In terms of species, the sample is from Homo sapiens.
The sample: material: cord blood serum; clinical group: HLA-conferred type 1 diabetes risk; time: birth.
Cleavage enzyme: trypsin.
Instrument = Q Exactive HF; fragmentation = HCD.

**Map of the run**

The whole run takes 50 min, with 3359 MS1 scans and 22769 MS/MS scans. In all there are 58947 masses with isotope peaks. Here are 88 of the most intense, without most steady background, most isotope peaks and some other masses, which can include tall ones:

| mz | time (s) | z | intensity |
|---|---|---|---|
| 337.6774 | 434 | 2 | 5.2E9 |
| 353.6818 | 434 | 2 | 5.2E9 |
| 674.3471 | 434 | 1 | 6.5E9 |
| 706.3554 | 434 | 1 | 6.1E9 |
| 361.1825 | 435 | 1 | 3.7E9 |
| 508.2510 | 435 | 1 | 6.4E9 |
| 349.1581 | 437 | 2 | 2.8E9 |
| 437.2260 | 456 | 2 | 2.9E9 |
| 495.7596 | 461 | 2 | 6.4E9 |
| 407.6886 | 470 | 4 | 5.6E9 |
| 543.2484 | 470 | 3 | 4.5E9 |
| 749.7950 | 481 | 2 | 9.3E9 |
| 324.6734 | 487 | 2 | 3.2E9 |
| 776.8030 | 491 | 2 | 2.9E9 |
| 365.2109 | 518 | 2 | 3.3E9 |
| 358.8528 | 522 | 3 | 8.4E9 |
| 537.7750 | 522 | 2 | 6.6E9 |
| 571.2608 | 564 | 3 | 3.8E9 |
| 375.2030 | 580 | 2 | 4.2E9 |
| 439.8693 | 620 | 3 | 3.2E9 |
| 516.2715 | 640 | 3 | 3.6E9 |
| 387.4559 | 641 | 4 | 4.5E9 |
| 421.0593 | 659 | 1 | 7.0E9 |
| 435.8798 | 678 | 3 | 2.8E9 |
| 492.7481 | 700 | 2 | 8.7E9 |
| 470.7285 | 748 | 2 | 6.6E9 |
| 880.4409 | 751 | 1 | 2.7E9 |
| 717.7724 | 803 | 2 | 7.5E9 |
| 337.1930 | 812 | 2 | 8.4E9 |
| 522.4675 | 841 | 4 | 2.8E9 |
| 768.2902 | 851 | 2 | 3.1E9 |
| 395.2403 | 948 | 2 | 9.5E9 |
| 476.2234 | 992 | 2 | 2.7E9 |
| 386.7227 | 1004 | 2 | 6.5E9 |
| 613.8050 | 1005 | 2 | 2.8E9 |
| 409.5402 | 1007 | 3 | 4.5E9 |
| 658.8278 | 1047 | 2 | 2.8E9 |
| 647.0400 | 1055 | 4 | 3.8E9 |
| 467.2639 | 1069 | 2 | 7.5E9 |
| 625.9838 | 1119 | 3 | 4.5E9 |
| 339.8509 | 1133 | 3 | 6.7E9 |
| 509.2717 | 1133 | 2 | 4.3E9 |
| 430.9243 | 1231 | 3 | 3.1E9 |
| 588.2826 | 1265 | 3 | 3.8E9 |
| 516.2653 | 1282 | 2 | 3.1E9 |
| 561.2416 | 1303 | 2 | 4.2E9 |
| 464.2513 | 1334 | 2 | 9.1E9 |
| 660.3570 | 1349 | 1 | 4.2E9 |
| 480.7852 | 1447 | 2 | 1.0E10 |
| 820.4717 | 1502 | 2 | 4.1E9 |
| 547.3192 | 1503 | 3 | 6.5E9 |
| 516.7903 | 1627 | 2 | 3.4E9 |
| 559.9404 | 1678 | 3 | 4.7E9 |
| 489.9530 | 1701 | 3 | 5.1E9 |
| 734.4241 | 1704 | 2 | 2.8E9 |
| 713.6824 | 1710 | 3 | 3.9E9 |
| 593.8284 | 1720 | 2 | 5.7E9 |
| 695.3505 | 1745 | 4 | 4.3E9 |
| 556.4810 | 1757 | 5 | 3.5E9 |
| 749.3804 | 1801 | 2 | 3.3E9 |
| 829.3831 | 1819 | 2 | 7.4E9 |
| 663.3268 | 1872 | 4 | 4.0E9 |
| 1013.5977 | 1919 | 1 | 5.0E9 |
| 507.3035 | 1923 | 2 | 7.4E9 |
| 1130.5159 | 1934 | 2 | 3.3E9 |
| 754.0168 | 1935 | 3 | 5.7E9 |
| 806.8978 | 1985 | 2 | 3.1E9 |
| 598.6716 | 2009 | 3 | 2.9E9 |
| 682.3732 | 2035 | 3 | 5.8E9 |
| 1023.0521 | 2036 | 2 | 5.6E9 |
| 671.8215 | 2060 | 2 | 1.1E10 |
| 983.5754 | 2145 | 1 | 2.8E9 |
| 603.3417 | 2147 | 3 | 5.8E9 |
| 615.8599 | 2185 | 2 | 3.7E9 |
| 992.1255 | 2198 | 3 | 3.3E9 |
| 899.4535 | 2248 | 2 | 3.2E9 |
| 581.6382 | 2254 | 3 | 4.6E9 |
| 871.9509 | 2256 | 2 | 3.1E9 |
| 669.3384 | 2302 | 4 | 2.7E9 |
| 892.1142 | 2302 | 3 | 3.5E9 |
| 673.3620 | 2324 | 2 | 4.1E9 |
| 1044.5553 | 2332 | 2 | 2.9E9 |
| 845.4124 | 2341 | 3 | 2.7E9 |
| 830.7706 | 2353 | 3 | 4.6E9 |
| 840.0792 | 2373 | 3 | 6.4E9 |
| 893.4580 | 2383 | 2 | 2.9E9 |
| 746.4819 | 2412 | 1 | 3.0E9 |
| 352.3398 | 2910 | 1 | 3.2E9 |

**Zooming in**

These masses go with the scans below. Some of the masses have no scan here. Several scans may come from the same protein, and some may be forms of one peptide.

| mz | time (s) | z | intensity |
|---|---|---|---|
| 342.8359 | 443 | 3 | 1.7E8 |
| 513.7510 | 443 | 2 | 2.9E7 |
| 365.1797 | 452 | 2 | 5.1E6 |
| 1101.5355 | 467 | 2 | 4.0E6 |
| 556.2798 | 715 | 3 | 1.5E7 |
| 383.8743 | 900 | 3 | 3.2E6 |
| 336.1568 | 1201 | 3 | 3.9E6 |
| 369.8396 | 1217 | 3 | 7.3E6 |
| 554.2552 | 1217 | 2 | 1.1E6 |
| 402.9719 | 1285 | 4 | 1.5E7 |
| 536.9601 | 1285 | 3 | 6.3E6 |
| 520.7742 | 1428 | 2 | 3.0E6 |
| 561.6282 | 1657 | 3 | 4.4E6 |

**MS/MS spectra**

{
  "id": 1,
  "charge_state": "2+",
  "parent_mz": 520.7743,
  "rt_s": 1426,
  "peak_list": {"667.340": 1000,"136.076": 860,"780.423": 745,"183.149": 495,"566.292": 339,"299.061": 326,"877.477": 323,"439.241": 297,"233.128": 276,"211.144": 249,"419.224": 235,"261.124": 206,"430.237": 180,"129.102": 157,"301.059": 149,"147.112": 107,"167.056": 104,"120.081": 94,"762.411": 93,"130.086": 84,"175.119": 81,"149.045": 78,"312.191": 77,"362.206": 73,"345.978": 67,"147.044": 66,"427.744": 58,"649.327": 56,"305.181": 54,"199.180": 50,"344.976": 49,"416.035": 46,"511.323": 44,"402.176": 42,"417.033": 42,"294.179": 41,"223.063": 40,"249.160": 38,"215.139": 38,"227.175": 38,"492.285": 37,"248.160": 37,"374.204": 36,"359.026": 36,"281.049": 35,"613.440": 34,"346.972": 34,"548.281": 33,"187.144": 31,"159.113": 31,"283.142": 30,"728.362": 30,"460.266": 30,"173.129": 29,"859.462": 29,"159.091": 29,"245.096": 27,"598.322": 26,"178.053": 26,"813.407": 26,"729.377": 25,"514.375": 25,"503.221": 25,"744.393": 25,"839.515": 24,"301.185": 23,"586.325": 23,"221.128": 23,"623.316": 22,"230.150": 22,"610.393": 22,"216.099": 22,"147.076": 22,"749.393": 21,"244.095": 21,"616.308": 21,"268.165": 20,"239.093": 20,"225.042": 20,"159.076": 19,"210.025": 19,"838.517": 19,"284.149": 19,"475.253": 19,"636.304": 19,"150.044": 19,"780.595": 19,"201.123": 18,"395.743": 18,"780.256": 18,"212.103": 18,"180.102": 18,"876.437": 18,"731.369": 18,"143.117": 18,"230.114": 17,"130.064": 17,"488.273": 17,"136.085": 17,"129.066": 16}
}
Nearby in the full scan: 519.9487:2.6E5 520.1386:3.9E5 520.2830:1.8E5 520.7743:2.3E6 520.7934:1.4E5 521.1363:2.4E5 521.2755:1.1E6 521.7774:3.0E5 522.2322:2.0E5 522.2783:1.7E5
Peptide matches:
1. LPYTFGGGTK (firm, 99%)
Interpreted peaks: 147.11 is y1, 248.16 is y2, 305.18 is y3, 362.21 is y4, 419.22 is y5, 566.29 is y6, 667.34 is y7, 211.14 is b2, 374.20 is b3, 475.25 is b4, 129.10 is y1-H2O, 130.09 is y1-NH3, 230.15 is y2-H2O, 548.28 is y6-H2O, 649.33 is y7-H2O, 183.15 is a2, 159.08 is int(GT), 216.10 is int(GGT), 233.13 is int(PY-CO), 261.12 is int(PY), 120.08 is imm. F, 136.08 is imm. Y

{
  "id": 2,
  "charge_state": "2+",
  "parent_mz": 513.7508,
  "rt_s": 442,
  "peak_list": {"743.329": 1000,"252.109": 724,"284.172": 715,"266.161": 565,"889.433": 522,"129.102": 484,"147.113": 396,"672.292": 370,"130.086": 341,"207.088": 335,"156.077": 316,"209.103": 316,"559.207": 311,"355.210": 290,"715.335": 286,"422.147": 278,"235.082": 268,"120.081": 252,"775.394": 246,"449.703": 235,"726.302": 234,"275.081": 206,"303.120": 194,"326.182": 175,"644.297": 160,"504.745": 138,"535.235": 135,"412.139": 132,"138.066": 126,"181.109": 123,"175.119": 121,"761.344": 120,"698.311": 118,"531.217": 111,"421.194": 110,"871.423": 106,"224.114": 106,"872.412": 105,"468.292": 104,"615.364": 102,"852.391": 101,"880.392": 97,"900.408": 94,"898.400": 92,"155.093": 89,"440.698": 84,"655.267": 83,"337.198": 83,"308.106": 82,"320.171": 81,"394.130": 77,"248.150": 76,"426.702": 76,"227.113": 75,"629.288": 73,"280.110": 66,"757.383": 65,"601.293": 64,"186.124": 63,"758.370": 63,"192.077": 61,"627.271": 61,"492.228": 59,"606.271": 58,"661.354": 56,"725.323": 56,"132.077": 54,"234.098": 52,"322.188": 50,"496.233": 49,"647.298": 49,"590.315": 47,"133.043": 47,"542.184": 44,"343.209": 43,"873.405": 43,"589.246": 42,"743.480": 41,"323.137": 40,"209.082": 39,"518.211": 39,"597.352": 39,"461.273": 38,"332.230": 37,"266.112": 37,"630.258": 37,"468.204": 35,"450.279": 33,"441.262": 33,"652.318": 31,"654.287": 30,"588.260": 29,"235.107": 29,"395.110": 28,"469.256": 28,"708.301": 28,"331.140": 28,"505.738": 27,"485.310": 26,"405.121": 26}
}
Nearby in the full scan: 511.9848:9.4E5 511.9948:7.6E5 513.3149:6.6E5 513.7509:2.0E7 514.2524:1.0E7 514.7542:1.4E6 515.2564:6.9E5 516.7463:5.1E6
Peptide matches:
1. HNC[+57.0215]FLAHK (firm, 99%)
Source protein: Alpha-fetoprotein (AFP, P02771)
Interpreted peaks: 147.11 is y1, 284.17 is y2, 355.21 is y3, 468.29 is y4, 615.36 is y5, 775.39 is y6, 889.43 is y7, 252.11 is b2, 412.14 is b3, 559.21 is b4, 280.11 is b4 2+, 672.29 is b5, 743.33 is b6, 880.39 is b7, 440.70 is b7 2+, 129.10 is y1-H2O, 130.09 is y1-NH3, 266.16 is y2-H2O, 337.20 is y3-H2O, 450.28 is y4-H2O, 758.37 is y6-NH3, 872.41 is y7-NH3, 234.10 is b2-H2O, 235.08 is b2-NH3, 394.13 is b3-H2O, 395.11 is b3-NH3, 542.18 is b4-NH3, 654.29 is b5-H2O, 655.27 is b5-NH3, 725.32 is b6-H2O, 726.30 is b6-NH3, 224.11 is a2, 531.22 is a4, 644.30 is a5, 715.34 is a6, 852.39 is a7, 504.75 is prec-H2O 2+, 181.11 is int(AH-CO), 209.10 is int(AH), 275.08 is int(NC[+57.0215]), 308.11 is int(C[+57.0215]F), 322.19 is int(LAH), 421.19 is int(C[+57.0215]FL), 422.15 is int(NC[+57.0215]F), 469.26 is int(FLAH), 492.23 is int(C[+57.0215]FLA), 535.24 is int(NC[+57.0215]FL), 120.08 is imm. F, 133.04 is imm. C(cam)

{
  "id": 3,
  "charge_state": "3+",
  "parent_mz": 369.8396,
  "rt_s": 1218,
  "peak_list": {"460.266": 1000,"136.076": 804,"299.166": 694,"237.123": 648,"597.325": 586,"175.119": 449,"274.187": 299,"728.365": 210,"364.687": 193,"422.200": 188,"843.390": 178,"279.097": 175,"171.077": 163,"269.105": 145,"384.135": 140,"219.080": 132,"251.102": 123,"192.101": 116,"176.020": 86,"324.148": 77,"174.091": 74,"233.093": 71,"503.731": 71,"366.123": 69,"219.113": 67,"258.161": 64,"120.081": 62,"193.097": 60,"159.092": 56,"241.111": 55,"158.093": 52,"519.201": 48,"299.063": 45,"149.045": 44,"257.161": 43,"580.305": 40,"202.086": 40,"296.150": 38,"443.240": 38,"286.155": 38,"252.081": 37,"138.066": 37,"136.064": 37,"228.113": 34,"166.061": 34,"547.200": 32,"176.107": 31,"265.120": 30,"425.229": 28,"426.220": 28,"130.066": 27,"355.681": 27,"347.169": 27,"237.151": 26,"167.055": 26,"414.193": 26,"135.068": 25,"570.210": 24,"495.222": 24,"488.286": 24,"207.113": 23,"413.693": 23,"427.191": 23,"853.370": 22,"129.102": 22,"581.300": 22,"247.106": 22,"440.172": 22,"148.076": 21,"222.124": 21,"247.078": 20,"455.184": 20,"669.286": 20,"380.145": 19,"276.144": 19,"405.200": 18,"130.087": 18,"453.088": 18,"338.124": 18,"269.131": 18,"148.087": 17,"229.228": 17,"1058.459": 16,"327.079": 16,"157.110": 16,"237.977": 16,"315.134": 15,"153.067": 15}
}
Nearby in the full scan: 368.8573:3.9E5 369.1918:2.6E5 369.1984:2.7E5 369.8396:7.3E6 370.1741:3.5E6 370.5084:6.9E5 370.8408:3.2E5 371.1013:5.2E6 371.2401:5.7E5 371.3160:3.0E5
Peptide matches:
1. DYTMHWVR (firm, 99%)
Source protein: Immunoglobulin heavy variable 3-43 (IGHV3-43, A0A0B4J1X8)
Interpreted peaks: 175.12 is y1, 274.19 is y2, 460.27 is y3, 597.33 is y4, 299.17 is y4 2+, 728.37 is y5, 364.69 is y5 2+, 279.10 is b2, 380.15 is b3, 157.11 is y1-H2O, 158.09 is y1-NH3, 257.16 is y2-NH3, 443.24 is y3-NH3, 222.12 is y3-NH3 2+, 251.10 is a2, 233.09 is int(TM), 237.12 is int(YT-CO), 241.11 is int(MH-CO), 247.11 is int(YT-H2O), 258.16 is int(WV-CO), 265.12 is int(YT), 269.11 is int(MH), 286.16 is int(WV), 296.15 is int(HW-CO), 324.15 is int(HW), 455.18 is int(MHW), 136.08 is imm. Y, 159.09 is imm. W

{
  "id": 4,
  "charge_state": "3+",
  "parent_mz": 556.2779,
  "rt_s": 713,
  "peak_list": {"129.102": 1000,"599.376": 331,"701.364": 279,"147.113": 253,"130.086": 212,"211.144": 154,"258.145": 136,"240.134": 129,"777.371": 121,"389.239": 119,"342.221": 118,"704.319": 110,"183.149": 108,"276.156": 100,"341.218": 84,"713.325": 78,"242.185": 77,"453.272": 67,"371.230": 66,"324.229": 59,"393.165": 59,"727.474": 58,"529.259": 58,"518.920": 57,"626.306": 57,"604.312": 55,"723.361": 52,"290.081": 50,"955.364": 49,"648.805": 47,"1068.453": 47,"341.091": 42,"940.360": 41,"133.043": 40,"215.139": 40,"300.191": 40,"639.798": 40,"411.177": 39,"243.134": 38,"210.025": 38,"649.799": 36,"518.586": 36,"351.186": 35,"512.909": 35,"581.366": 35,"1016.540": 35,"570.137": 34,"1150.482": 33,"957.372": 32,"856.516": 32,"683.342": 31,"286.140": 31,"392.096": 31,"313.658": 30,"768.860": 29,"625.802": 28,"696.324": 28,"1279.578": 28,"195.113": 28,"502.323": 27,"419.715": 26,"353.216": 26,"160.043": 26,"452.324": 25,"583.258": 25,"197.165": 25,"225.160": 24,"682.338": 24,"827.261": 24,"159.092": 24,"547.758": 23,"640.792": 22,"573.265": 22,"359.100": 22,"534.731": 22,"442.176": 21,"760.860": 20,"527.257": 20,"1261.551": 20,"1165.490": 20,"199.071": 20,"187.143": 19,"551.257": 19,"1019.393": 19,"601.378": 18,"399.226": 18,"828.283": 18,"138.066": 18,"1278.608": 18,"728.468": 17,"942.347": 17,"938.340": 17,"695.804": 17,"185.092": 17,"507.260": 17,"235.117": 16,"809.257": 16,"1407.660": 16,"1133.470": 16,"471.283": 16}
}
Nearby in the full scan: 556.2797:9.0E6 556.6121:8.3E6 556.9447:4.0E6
Peptide matches:
1. KEYEQSESSPLELK (speculative, 20%)
2. KEYEQSESSLPELK (speculative, 5%)
3. anything else (fair, 75%)
The peaks leave doubt about the order of one residue pair.
Interpreted peaks for the leading candidate: 147.11 is y1, 389.24 is y3, 502.32 is y4, 599.38 is y5, 300.19 is y5 2+, 258.15 is b2, 1068.45 is b9, 534.73 is b9 2+, 1165.49 is b10, 583.26 is b10 2+, 639.80 is b11 2+, 704.32 is b12 2+, 760.86 is b13 2+, 129.10 is y1-H2O, 130.09 is y1-NH3, 242.19 is y2-H2O, 371.23 is y3-H2O, 581.37 is y5-H2O, 240.13 is b2-H2O, 1261.55 is b11-NH3, 695.80 is b12-NH3 2+, 453.27 is int(PLEL)

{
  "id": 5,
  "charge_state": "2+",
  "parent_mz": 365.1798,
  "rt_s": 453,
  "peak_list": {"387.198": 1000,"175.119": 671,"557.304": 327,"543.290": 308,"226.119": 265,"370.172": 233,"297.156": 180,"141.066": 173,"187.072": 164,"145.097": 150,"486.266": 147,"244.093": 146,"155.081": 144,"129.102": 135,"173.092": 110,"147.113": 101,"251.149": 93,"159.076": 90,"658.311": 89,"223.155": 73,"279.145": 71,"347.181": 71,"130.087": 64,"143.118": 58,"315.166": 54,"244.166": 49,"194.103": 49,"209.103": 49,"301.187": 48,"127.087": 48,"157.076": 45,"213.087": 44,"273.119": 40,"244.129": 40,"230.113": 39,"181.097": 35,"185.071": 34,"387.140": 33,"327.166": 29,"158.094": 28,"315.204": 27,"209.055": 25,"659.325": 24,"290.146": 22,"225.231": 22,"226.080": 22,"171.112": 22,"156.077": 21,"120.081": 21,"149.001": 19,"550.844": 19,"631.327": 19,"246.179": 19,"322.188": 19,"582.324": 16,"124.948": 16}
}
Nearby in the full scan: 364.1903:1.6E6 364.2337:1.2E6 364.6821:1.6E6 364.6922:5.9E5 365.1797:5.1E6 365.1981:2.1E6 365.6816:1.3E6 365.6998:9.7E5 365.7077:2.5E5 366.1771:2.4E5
Peptide matches:
1. AS[+27.9949]GVPDR (fair, 70%)
2. [+27.9949]-ASGVPDR (speculative, 20%)
Localization is not certain.
Source protein: Immunoglobulin kappa variable 2D-28 (IGKV2D-28, P01615) (or a close relative)
Interpreted peaks for the leading candidate: 175.12 is y1, 290.15 is y2, 387.20 is y3, 486.27 is y4, 543.29 is y5, 658.31 is y6, 187.07 is b2, 244.09 is b3, 158.09 is y1-NH3, 273.12 is y2-NH3, 370.17 is y3-NH3, 226.08 is b3-H2O, 159.08 is a2, 213.09 is int(PD)

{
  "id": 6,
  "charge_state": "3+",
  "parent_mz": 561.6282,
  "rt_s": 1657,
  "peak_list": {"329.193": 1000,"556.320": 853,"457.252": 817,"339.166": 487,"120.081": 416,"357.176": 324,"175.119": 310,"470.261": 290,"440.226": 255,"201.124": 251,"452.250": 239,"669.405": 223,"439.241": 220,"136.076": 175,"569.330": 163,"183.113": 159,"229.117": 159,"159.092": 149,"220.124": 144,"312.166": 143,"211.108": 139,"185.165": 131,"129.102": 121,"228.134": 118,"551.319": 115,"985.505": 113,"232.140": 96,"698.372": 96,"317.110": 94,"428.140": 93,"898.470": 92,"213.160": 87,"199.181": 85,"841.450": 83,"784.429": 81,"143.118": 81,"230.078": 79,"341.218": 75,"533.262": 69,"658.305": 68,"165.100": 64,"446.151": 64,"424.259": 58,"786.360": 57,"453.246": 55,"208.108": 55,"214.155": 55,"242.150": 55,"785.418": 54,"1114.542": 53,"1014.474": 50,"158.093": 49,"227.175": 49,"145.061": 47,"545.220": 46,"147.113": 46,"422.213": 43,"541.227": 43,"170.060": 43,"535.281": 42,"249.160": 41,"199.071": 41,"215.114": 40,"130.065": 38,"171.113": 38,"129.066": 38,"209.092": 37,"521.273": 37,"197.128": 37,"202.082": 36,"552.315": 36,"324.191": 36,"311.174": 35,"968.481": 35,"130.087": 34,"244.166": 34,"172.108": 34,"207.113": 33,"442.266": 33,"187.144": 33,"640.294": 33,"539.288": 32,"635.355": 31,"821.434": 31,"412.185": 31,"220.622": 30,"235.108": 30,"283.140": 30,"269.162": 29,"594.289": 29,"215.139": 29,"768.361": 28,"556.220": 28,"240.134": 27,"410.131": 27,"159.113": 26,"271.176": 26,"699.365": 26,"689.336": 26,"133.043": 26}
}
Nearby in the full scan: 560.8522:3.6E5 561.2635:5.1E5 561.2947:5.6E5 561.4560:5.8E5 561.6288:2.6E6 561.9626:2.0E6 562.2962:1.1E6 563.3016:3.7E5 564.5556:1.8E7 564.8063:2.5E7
Peptide matches:
1. EVK[+27.9949]LEESGGGLVQPGR (fair, 75%)
2. EVKLEES[+27.9949]GGGLVQPGR (speculative, 15%)
3. anything else (speculative, 10%)
Localization is not certain.
Interpreted peaks for the leading candidate: 175.12 is y1, 232.14 is y2, 329.19 is y3, 165.10 is y3 2+, 457.25 is y4, 556.32 is y5, 669.41 is y6, 229.12 is b2, 422.21 is b7 2+, 1014.47 is b10, 158.09 is y1-NH3, 215.11 is y2-NH3, 312.17 is y3-NH3, 439.24 is y4-H2O, 440.23 is y4-NH3, 539.29 is y5-NH3, 211.11 is b2-H2O, 201.12 is a2, 143.12 is int(GL-CO), 145.06 is int(SG), 171.11 is int(GL), 185.17 is int(LV-CO), 202.08 is int(SGG), 213.16 is int(LV), 228.13 is int(VQ), 283.14 is int(QPG), 341.22 is int(LVQ)

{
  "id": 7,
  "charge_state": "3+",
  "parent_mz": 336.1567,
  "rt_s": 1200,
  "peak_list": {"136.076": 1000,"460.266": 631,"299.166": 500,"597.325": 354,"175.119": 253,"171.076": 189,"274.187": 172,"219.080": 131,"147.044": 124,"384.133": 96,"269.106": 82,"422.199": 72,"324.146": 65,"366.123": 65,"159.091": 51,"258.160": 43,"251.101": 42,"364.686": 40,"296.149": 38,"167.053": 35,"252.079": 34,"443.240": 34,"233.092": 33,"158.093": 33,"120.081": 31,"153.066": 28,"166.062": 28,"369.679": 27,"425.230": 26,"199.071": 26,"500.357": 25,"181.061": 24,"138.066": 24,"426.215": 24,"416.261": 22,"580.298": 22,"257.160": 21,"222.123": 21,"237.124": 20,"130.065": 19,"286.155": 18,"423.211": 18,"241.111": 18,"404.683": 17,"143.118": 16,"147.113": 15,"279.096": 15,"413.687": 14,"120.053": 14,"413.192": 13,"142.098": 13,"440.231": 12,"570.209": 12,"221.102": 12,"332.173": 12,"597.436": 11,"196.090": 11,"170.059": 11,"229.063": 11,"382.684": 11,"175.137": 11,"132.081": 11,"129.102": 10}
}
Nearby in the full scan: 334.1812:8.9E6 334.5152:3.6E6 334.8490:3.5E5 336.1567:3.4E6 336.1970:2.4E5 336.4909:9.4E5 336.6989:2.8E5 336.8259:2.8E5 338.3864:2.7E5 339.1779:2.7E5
Peptide matches:
1. YDMHWVR (firm, 99%)
Source protein: Immunoglobulin heavy variable 3-13 (IGHV3-13, P01766)
Interpreted peaks: 175.12 is y1, 274.19 is y2, 460.27 is y3, 597.33 is y4, 299.17 is y4 2+, 364.69 is y5 2+, 422.20 is y6 2+, 279.10 is b2, 158.09 is y1-NH3, 257.16 is y2-NH3, 443.24 is y3-NH3, 222.12 is y3-NH3 2+, 580.30 is y4-NH3, 413.19 is y6-H2O 2+, 413.69 is y6-NH3 2+, 251.10 is a2, 241.11 is int(MH-CO), 258.16 is int(WV-CO), 269.11 is int(MH), 286.16 is int(WV), 296.15 is int(HW-CO), 324.15 is int(HW), 384.13 is int(DMH), 423.21 is int(HWV), 570.21 is int(DMHW), 136.08 is imm. Y, 159.09 is imm. W

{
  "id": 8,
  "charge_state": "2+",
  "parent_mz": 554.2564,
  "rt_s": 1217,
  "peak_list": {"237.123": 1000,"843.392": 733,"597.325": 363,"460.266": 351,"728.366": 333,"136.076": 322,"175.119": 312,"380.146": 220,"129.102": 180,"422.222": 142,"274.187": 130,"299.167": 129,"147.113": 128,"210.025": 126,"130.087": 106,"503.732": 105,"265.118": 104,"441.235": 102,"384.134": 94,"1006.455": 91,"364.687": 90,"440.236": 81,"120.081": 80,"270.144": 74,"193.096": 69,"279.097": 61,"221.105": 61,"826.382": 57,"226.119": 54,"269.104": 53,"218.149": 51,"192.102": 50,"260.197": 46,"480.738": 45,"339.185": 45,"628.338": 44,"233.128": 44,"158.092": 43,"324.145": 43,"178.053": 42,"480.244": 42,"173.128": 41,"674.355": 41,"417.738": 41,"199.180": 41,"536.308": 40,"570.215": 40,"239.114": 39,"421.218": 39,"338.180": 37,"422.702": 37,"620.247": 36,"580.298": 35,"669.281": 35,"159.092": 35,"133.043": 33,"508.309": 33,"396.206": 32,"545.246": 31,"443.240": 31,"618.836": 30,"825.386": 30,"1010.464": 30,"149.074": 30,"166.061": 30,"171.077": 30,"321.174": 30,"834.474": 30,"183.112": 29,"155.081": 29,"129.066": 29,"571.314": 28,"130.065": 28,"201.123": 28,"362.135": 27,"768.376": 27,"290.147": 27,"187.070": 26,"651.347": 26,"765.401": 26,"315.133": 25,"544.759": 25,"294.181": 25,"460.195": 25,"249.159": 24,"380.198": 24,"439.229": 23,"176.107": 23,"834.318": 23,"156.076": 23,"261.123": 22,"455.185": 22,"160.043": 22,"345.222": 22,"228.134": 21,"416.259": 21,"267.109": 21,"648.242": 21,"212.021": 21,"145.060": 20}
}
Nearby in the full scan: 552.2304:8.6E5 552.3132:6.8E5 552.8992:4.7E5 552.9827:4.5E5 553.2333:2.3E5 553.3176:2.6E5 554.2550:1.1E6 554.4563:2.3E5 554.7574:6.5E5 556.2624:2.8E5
The same neutral mass as scan 3, at another charge and at about the same time. Shared peaks include that scan's b3, y1, y2, y3, y4, y4 2+, y5 and y5 2+.
Peptide matches:
1. DYTMHWVR (firm, 99%)
Source protein: Immunoglobulin heavy variable 3-43 (IGHV3-43, A0A0B4J1X8)
Interpreted peaks: 175.12 is y1, 274.19 is y2, 460.27 is y3, 597.33 is y4, 299.17 is y4 2+, 728.37 is y5, 364.69 is y5 2+, 279.10 is b2, 380.15 is b3, 648.24 is b5, 834.32 is b6, 158.09 is y1-NH3, 443.24 is y3-NH3, 580.30 is y4-NH3, 362.14 is b3-H2O, 620.25 is a5, 545.25 is prec-H2O 2+, 455.19 is int(MHW), 136.08 is imm. Y, 159.09 is imm. W

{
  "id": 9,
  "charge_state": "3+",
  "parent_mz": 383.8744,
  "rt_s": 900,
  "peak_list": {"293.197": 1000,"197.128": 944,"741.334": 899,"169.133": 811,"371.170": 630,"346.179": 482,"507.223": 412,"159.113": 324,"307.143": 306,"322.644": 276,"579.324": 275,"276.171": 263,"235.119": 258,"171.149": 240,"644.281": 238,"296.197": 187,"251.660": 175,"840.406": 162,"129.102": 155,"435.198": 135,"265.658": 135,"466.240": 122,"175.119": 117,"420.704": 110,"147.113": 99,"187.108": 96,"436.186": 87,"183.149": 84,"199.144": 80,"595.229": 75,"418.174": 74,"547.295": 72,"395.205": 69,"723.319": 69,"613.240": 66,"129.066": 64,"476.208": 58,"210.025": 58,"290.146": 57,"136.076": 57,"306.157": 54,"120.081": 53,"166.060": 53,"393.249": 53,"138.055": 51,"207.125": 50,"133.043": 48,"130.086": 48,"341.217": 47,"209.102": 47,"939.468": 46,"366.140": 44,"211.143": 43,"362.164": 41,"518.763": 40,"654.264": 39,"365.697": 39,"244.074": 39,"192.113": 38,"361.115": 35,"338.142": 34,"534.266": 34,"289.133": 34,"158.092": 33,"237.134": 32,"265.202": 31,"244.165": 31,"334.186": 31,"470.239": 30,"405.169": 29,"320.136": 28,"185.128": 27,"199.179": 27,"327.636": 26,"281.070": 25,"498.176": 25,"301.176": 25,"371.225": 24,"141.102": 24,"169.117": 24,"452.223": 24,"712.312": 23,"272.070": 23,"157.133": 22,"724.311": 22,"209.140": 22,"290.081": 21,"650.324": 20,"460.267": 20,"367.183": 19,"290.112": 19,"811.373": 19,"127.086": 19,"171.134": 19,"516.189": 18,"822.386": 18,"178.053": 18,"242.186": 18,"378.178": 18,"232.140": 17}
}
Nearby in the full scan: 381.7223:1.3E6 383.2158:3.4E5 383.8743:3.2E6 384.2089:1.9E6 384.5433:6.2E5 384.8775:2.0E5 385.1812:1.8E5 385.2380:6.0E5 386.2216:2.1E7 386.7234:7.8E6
Peptide matches:
1. LPVVPHAEC[+57.0215]K (firm, 99%)
Source protein: Isoform 2 of Mannan-binding lectin serine protease 1 (MASP1, P48740-2)
Interpreted peaks: 147.11 is y1, 307.14 is y2, 436.19 is y3, 507.22 is y4, 644.28 is y5, 322.64 is y5 2+, 741.33 is y6, 371.17 is y6 2+, 840.41 is y7, 420.70 is y7 2+, 939.47 is y8, 470.24 is y8 2+, 518.76 is y9 2+, 346.18 is y9 3+, 211.14 is b2, 129.10 is y1-H2O, 130.09 is y1-NH3, 289.13 is y2-H2O, 290.11 is y2-NH3, 418.17 is y3-H2O, 723.32 is y6-H2O, 724.31 is y6-NH3, 362.16 is y6-H2O 2+, 822.39 is y7-H2O, 183.15 is a2, 296.20 is int(PVV), 306.16 is int(PHA), 320.14 is int(HAE-H2O), 334.19 is int(VPH), 338.14 is int(HAE), 361.12 is int(AEC[+57.0215]), 393.25 is int(PVVP), 435.20 is int(PHAE), 498.18 is int(HAEC[+57.0215]), 595.23 is int(PHAEC[+57.0215]), 133.04 is imm. C(cam)

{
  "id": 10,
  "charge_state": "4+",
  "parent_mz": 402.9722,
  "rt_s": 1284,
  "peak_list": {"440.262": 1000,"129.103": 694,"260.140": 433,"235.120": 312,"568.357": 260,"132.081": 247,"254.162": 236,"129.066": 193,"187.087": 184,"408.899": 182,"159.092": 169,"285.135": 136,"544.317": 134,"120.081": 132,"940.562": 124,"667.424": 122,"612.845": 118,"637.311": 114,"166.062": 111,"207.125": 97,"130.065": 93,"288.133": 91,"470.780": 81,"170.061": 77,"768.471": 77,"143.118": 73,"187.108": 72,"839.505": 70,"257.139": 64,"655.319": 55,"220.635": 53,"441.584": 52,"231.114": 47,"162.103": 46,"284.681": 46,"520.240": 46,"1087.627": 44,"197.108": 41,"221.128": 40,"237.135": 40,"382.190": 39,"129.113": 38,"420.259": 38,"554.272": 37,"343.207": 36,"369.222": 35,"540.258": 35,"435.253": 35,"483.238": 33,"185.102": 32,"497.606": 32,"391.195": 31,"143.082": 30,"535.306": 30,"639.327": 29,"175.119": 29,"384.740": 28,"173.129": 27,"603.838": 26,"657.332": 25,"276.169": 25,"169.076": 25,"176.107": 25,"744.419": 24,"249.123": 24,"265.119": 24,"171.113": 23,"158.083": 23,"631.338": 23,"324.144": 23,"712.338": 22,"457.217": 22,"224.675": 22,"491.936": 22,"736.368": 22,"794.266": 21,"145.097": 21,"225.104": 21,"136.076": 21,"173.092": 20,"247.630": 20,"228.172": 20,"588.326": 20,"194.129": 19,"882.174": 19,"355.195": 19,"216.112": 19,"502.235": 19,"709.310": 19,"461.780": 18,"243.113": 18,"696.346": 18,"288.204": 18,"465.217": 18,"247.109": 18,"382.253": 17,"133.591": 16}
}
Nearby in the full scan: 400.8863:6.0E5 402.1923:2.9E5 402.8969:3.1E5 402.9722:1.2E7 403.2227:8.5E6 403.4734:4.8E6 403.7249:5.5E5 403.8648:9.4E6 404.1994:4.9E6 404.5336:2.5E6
Peptide matches:
1. TWPHFTATVKPRPA (firm, 99%)
Source protein: N-acetylmuramoyl-L-alanine amidase (PGLYRP2, Q96PD5)
Interpreted peaks: 187.11 is y2, 343.21 is y3, 440.26 is y4, 220.64 is y4 2+, 568.36 is y5, 284.68 is y5 2+, 667.42 is y6, 768.47 is y7, 384.74 is y7 2+, 839.51 is y8, 420.26 is y8 2+, 940.56 is y9, 470.78 is y9 2+, 1087.63 is y10, 544.32 is y10 2+, 612.85 is y11 2+, 408.90 is y11 3+, 288.13 is b2, 276.17 is y5-NH3 2+, 461.78 is y9-H2O 2+, 535.31 is y10-H2O 2+, 603.84 is y11-H2O 2+, 260.14 is a2, 145.10 is int(TA-CO), 173.09 is int(TA), 207.13 is int(PH-CO), 221.13 is int(FT-CO), 228.17 is int(VK), 231.11 is int(FT-H2O), 235.12 is int(PH), 249.12 is int(FT), 254.16 is int(PR), 257.14 is int(HF-CO), 285.14 is int(HF), 382.19 is int(PHF), 382.25 is int(KPR), 457.22 is int(HFTA), 483.24 is int(PHFT), 554.27 is int(PHFTA), 655.32 is int(PHFTAT), 120.08 is imm. F, 129.11 is imm. R, 159.09 is imm. W

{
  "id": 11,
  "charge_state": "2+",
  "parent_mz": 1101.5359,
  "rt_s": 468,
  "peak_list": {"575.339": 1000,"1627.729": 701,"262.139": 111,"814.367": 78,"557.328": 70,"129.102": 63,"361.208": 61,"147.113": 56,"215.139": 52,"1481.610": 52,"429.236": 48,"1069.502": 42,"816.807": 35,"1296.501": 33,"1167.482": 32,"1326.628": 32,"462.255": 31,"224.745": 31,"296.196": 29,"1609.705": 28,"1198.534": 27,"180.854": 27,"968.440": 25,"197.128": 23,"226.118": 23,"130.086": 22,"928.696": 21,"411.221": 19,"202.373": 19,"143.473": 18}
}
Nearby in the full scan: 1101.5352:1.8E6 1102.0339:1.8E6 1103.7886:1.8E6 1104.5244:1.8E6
Peptide matches:
1. TLSGEM[+15.9949]DVWYNLEKRTDK selected as M+1 (speculative, 30%)
2. anything else (fair, 70%)
Interpreted peaks: 147.11 is y1, 262.14 is y2, 215.14 is b2, 129.10 is y1-H2O, 130.09 is y1-NH3, 197.13 is b2-H2O

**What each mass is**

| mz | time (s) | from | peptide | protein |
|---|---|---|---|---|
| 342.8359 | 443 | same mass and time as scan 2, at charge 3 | HNC[+57.0215]FLAHK | AFP |
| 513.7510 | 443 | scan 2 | HNC[+57.0215]FLAHK | AFP |
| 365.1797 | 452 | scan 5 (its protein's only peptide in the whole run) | AS[+27.9949]GVPDR (site uncertain) | IGKV2D-28 (or a close relative) (rests on one peptide) |
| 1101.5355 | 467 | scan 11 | TLSGEM[+15.9949]DVWYNLEKRTDK selected as M+1 (only a guess) | - |
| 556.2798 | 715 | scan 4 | KEYEQSESSPLELK (only a guess) | - |
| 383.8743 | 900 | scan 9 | LPVVPHAEC[+57.0215]K | MASP1 |
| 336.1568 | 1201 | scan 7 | YDMHWVR | IGHV3-13 |
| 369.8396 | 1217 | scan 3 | DYTMHWVR | IGHV3-43 |
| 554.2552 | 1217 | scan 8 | DYTMHWVR | IGHV3-43 |
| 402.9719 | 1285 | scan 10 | TWPHFTATVKPRPA | PGLYRP2 |
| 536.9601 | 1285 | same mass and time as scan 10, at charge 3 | TWPHFTATVKPRPA | PGLYRP2 |
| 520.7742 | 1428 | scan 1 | LPYTFGGGTK | - |
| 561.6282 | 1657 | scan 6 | EVK[+27.9949]LEESGGGLVQPGR (site uncertain) | - |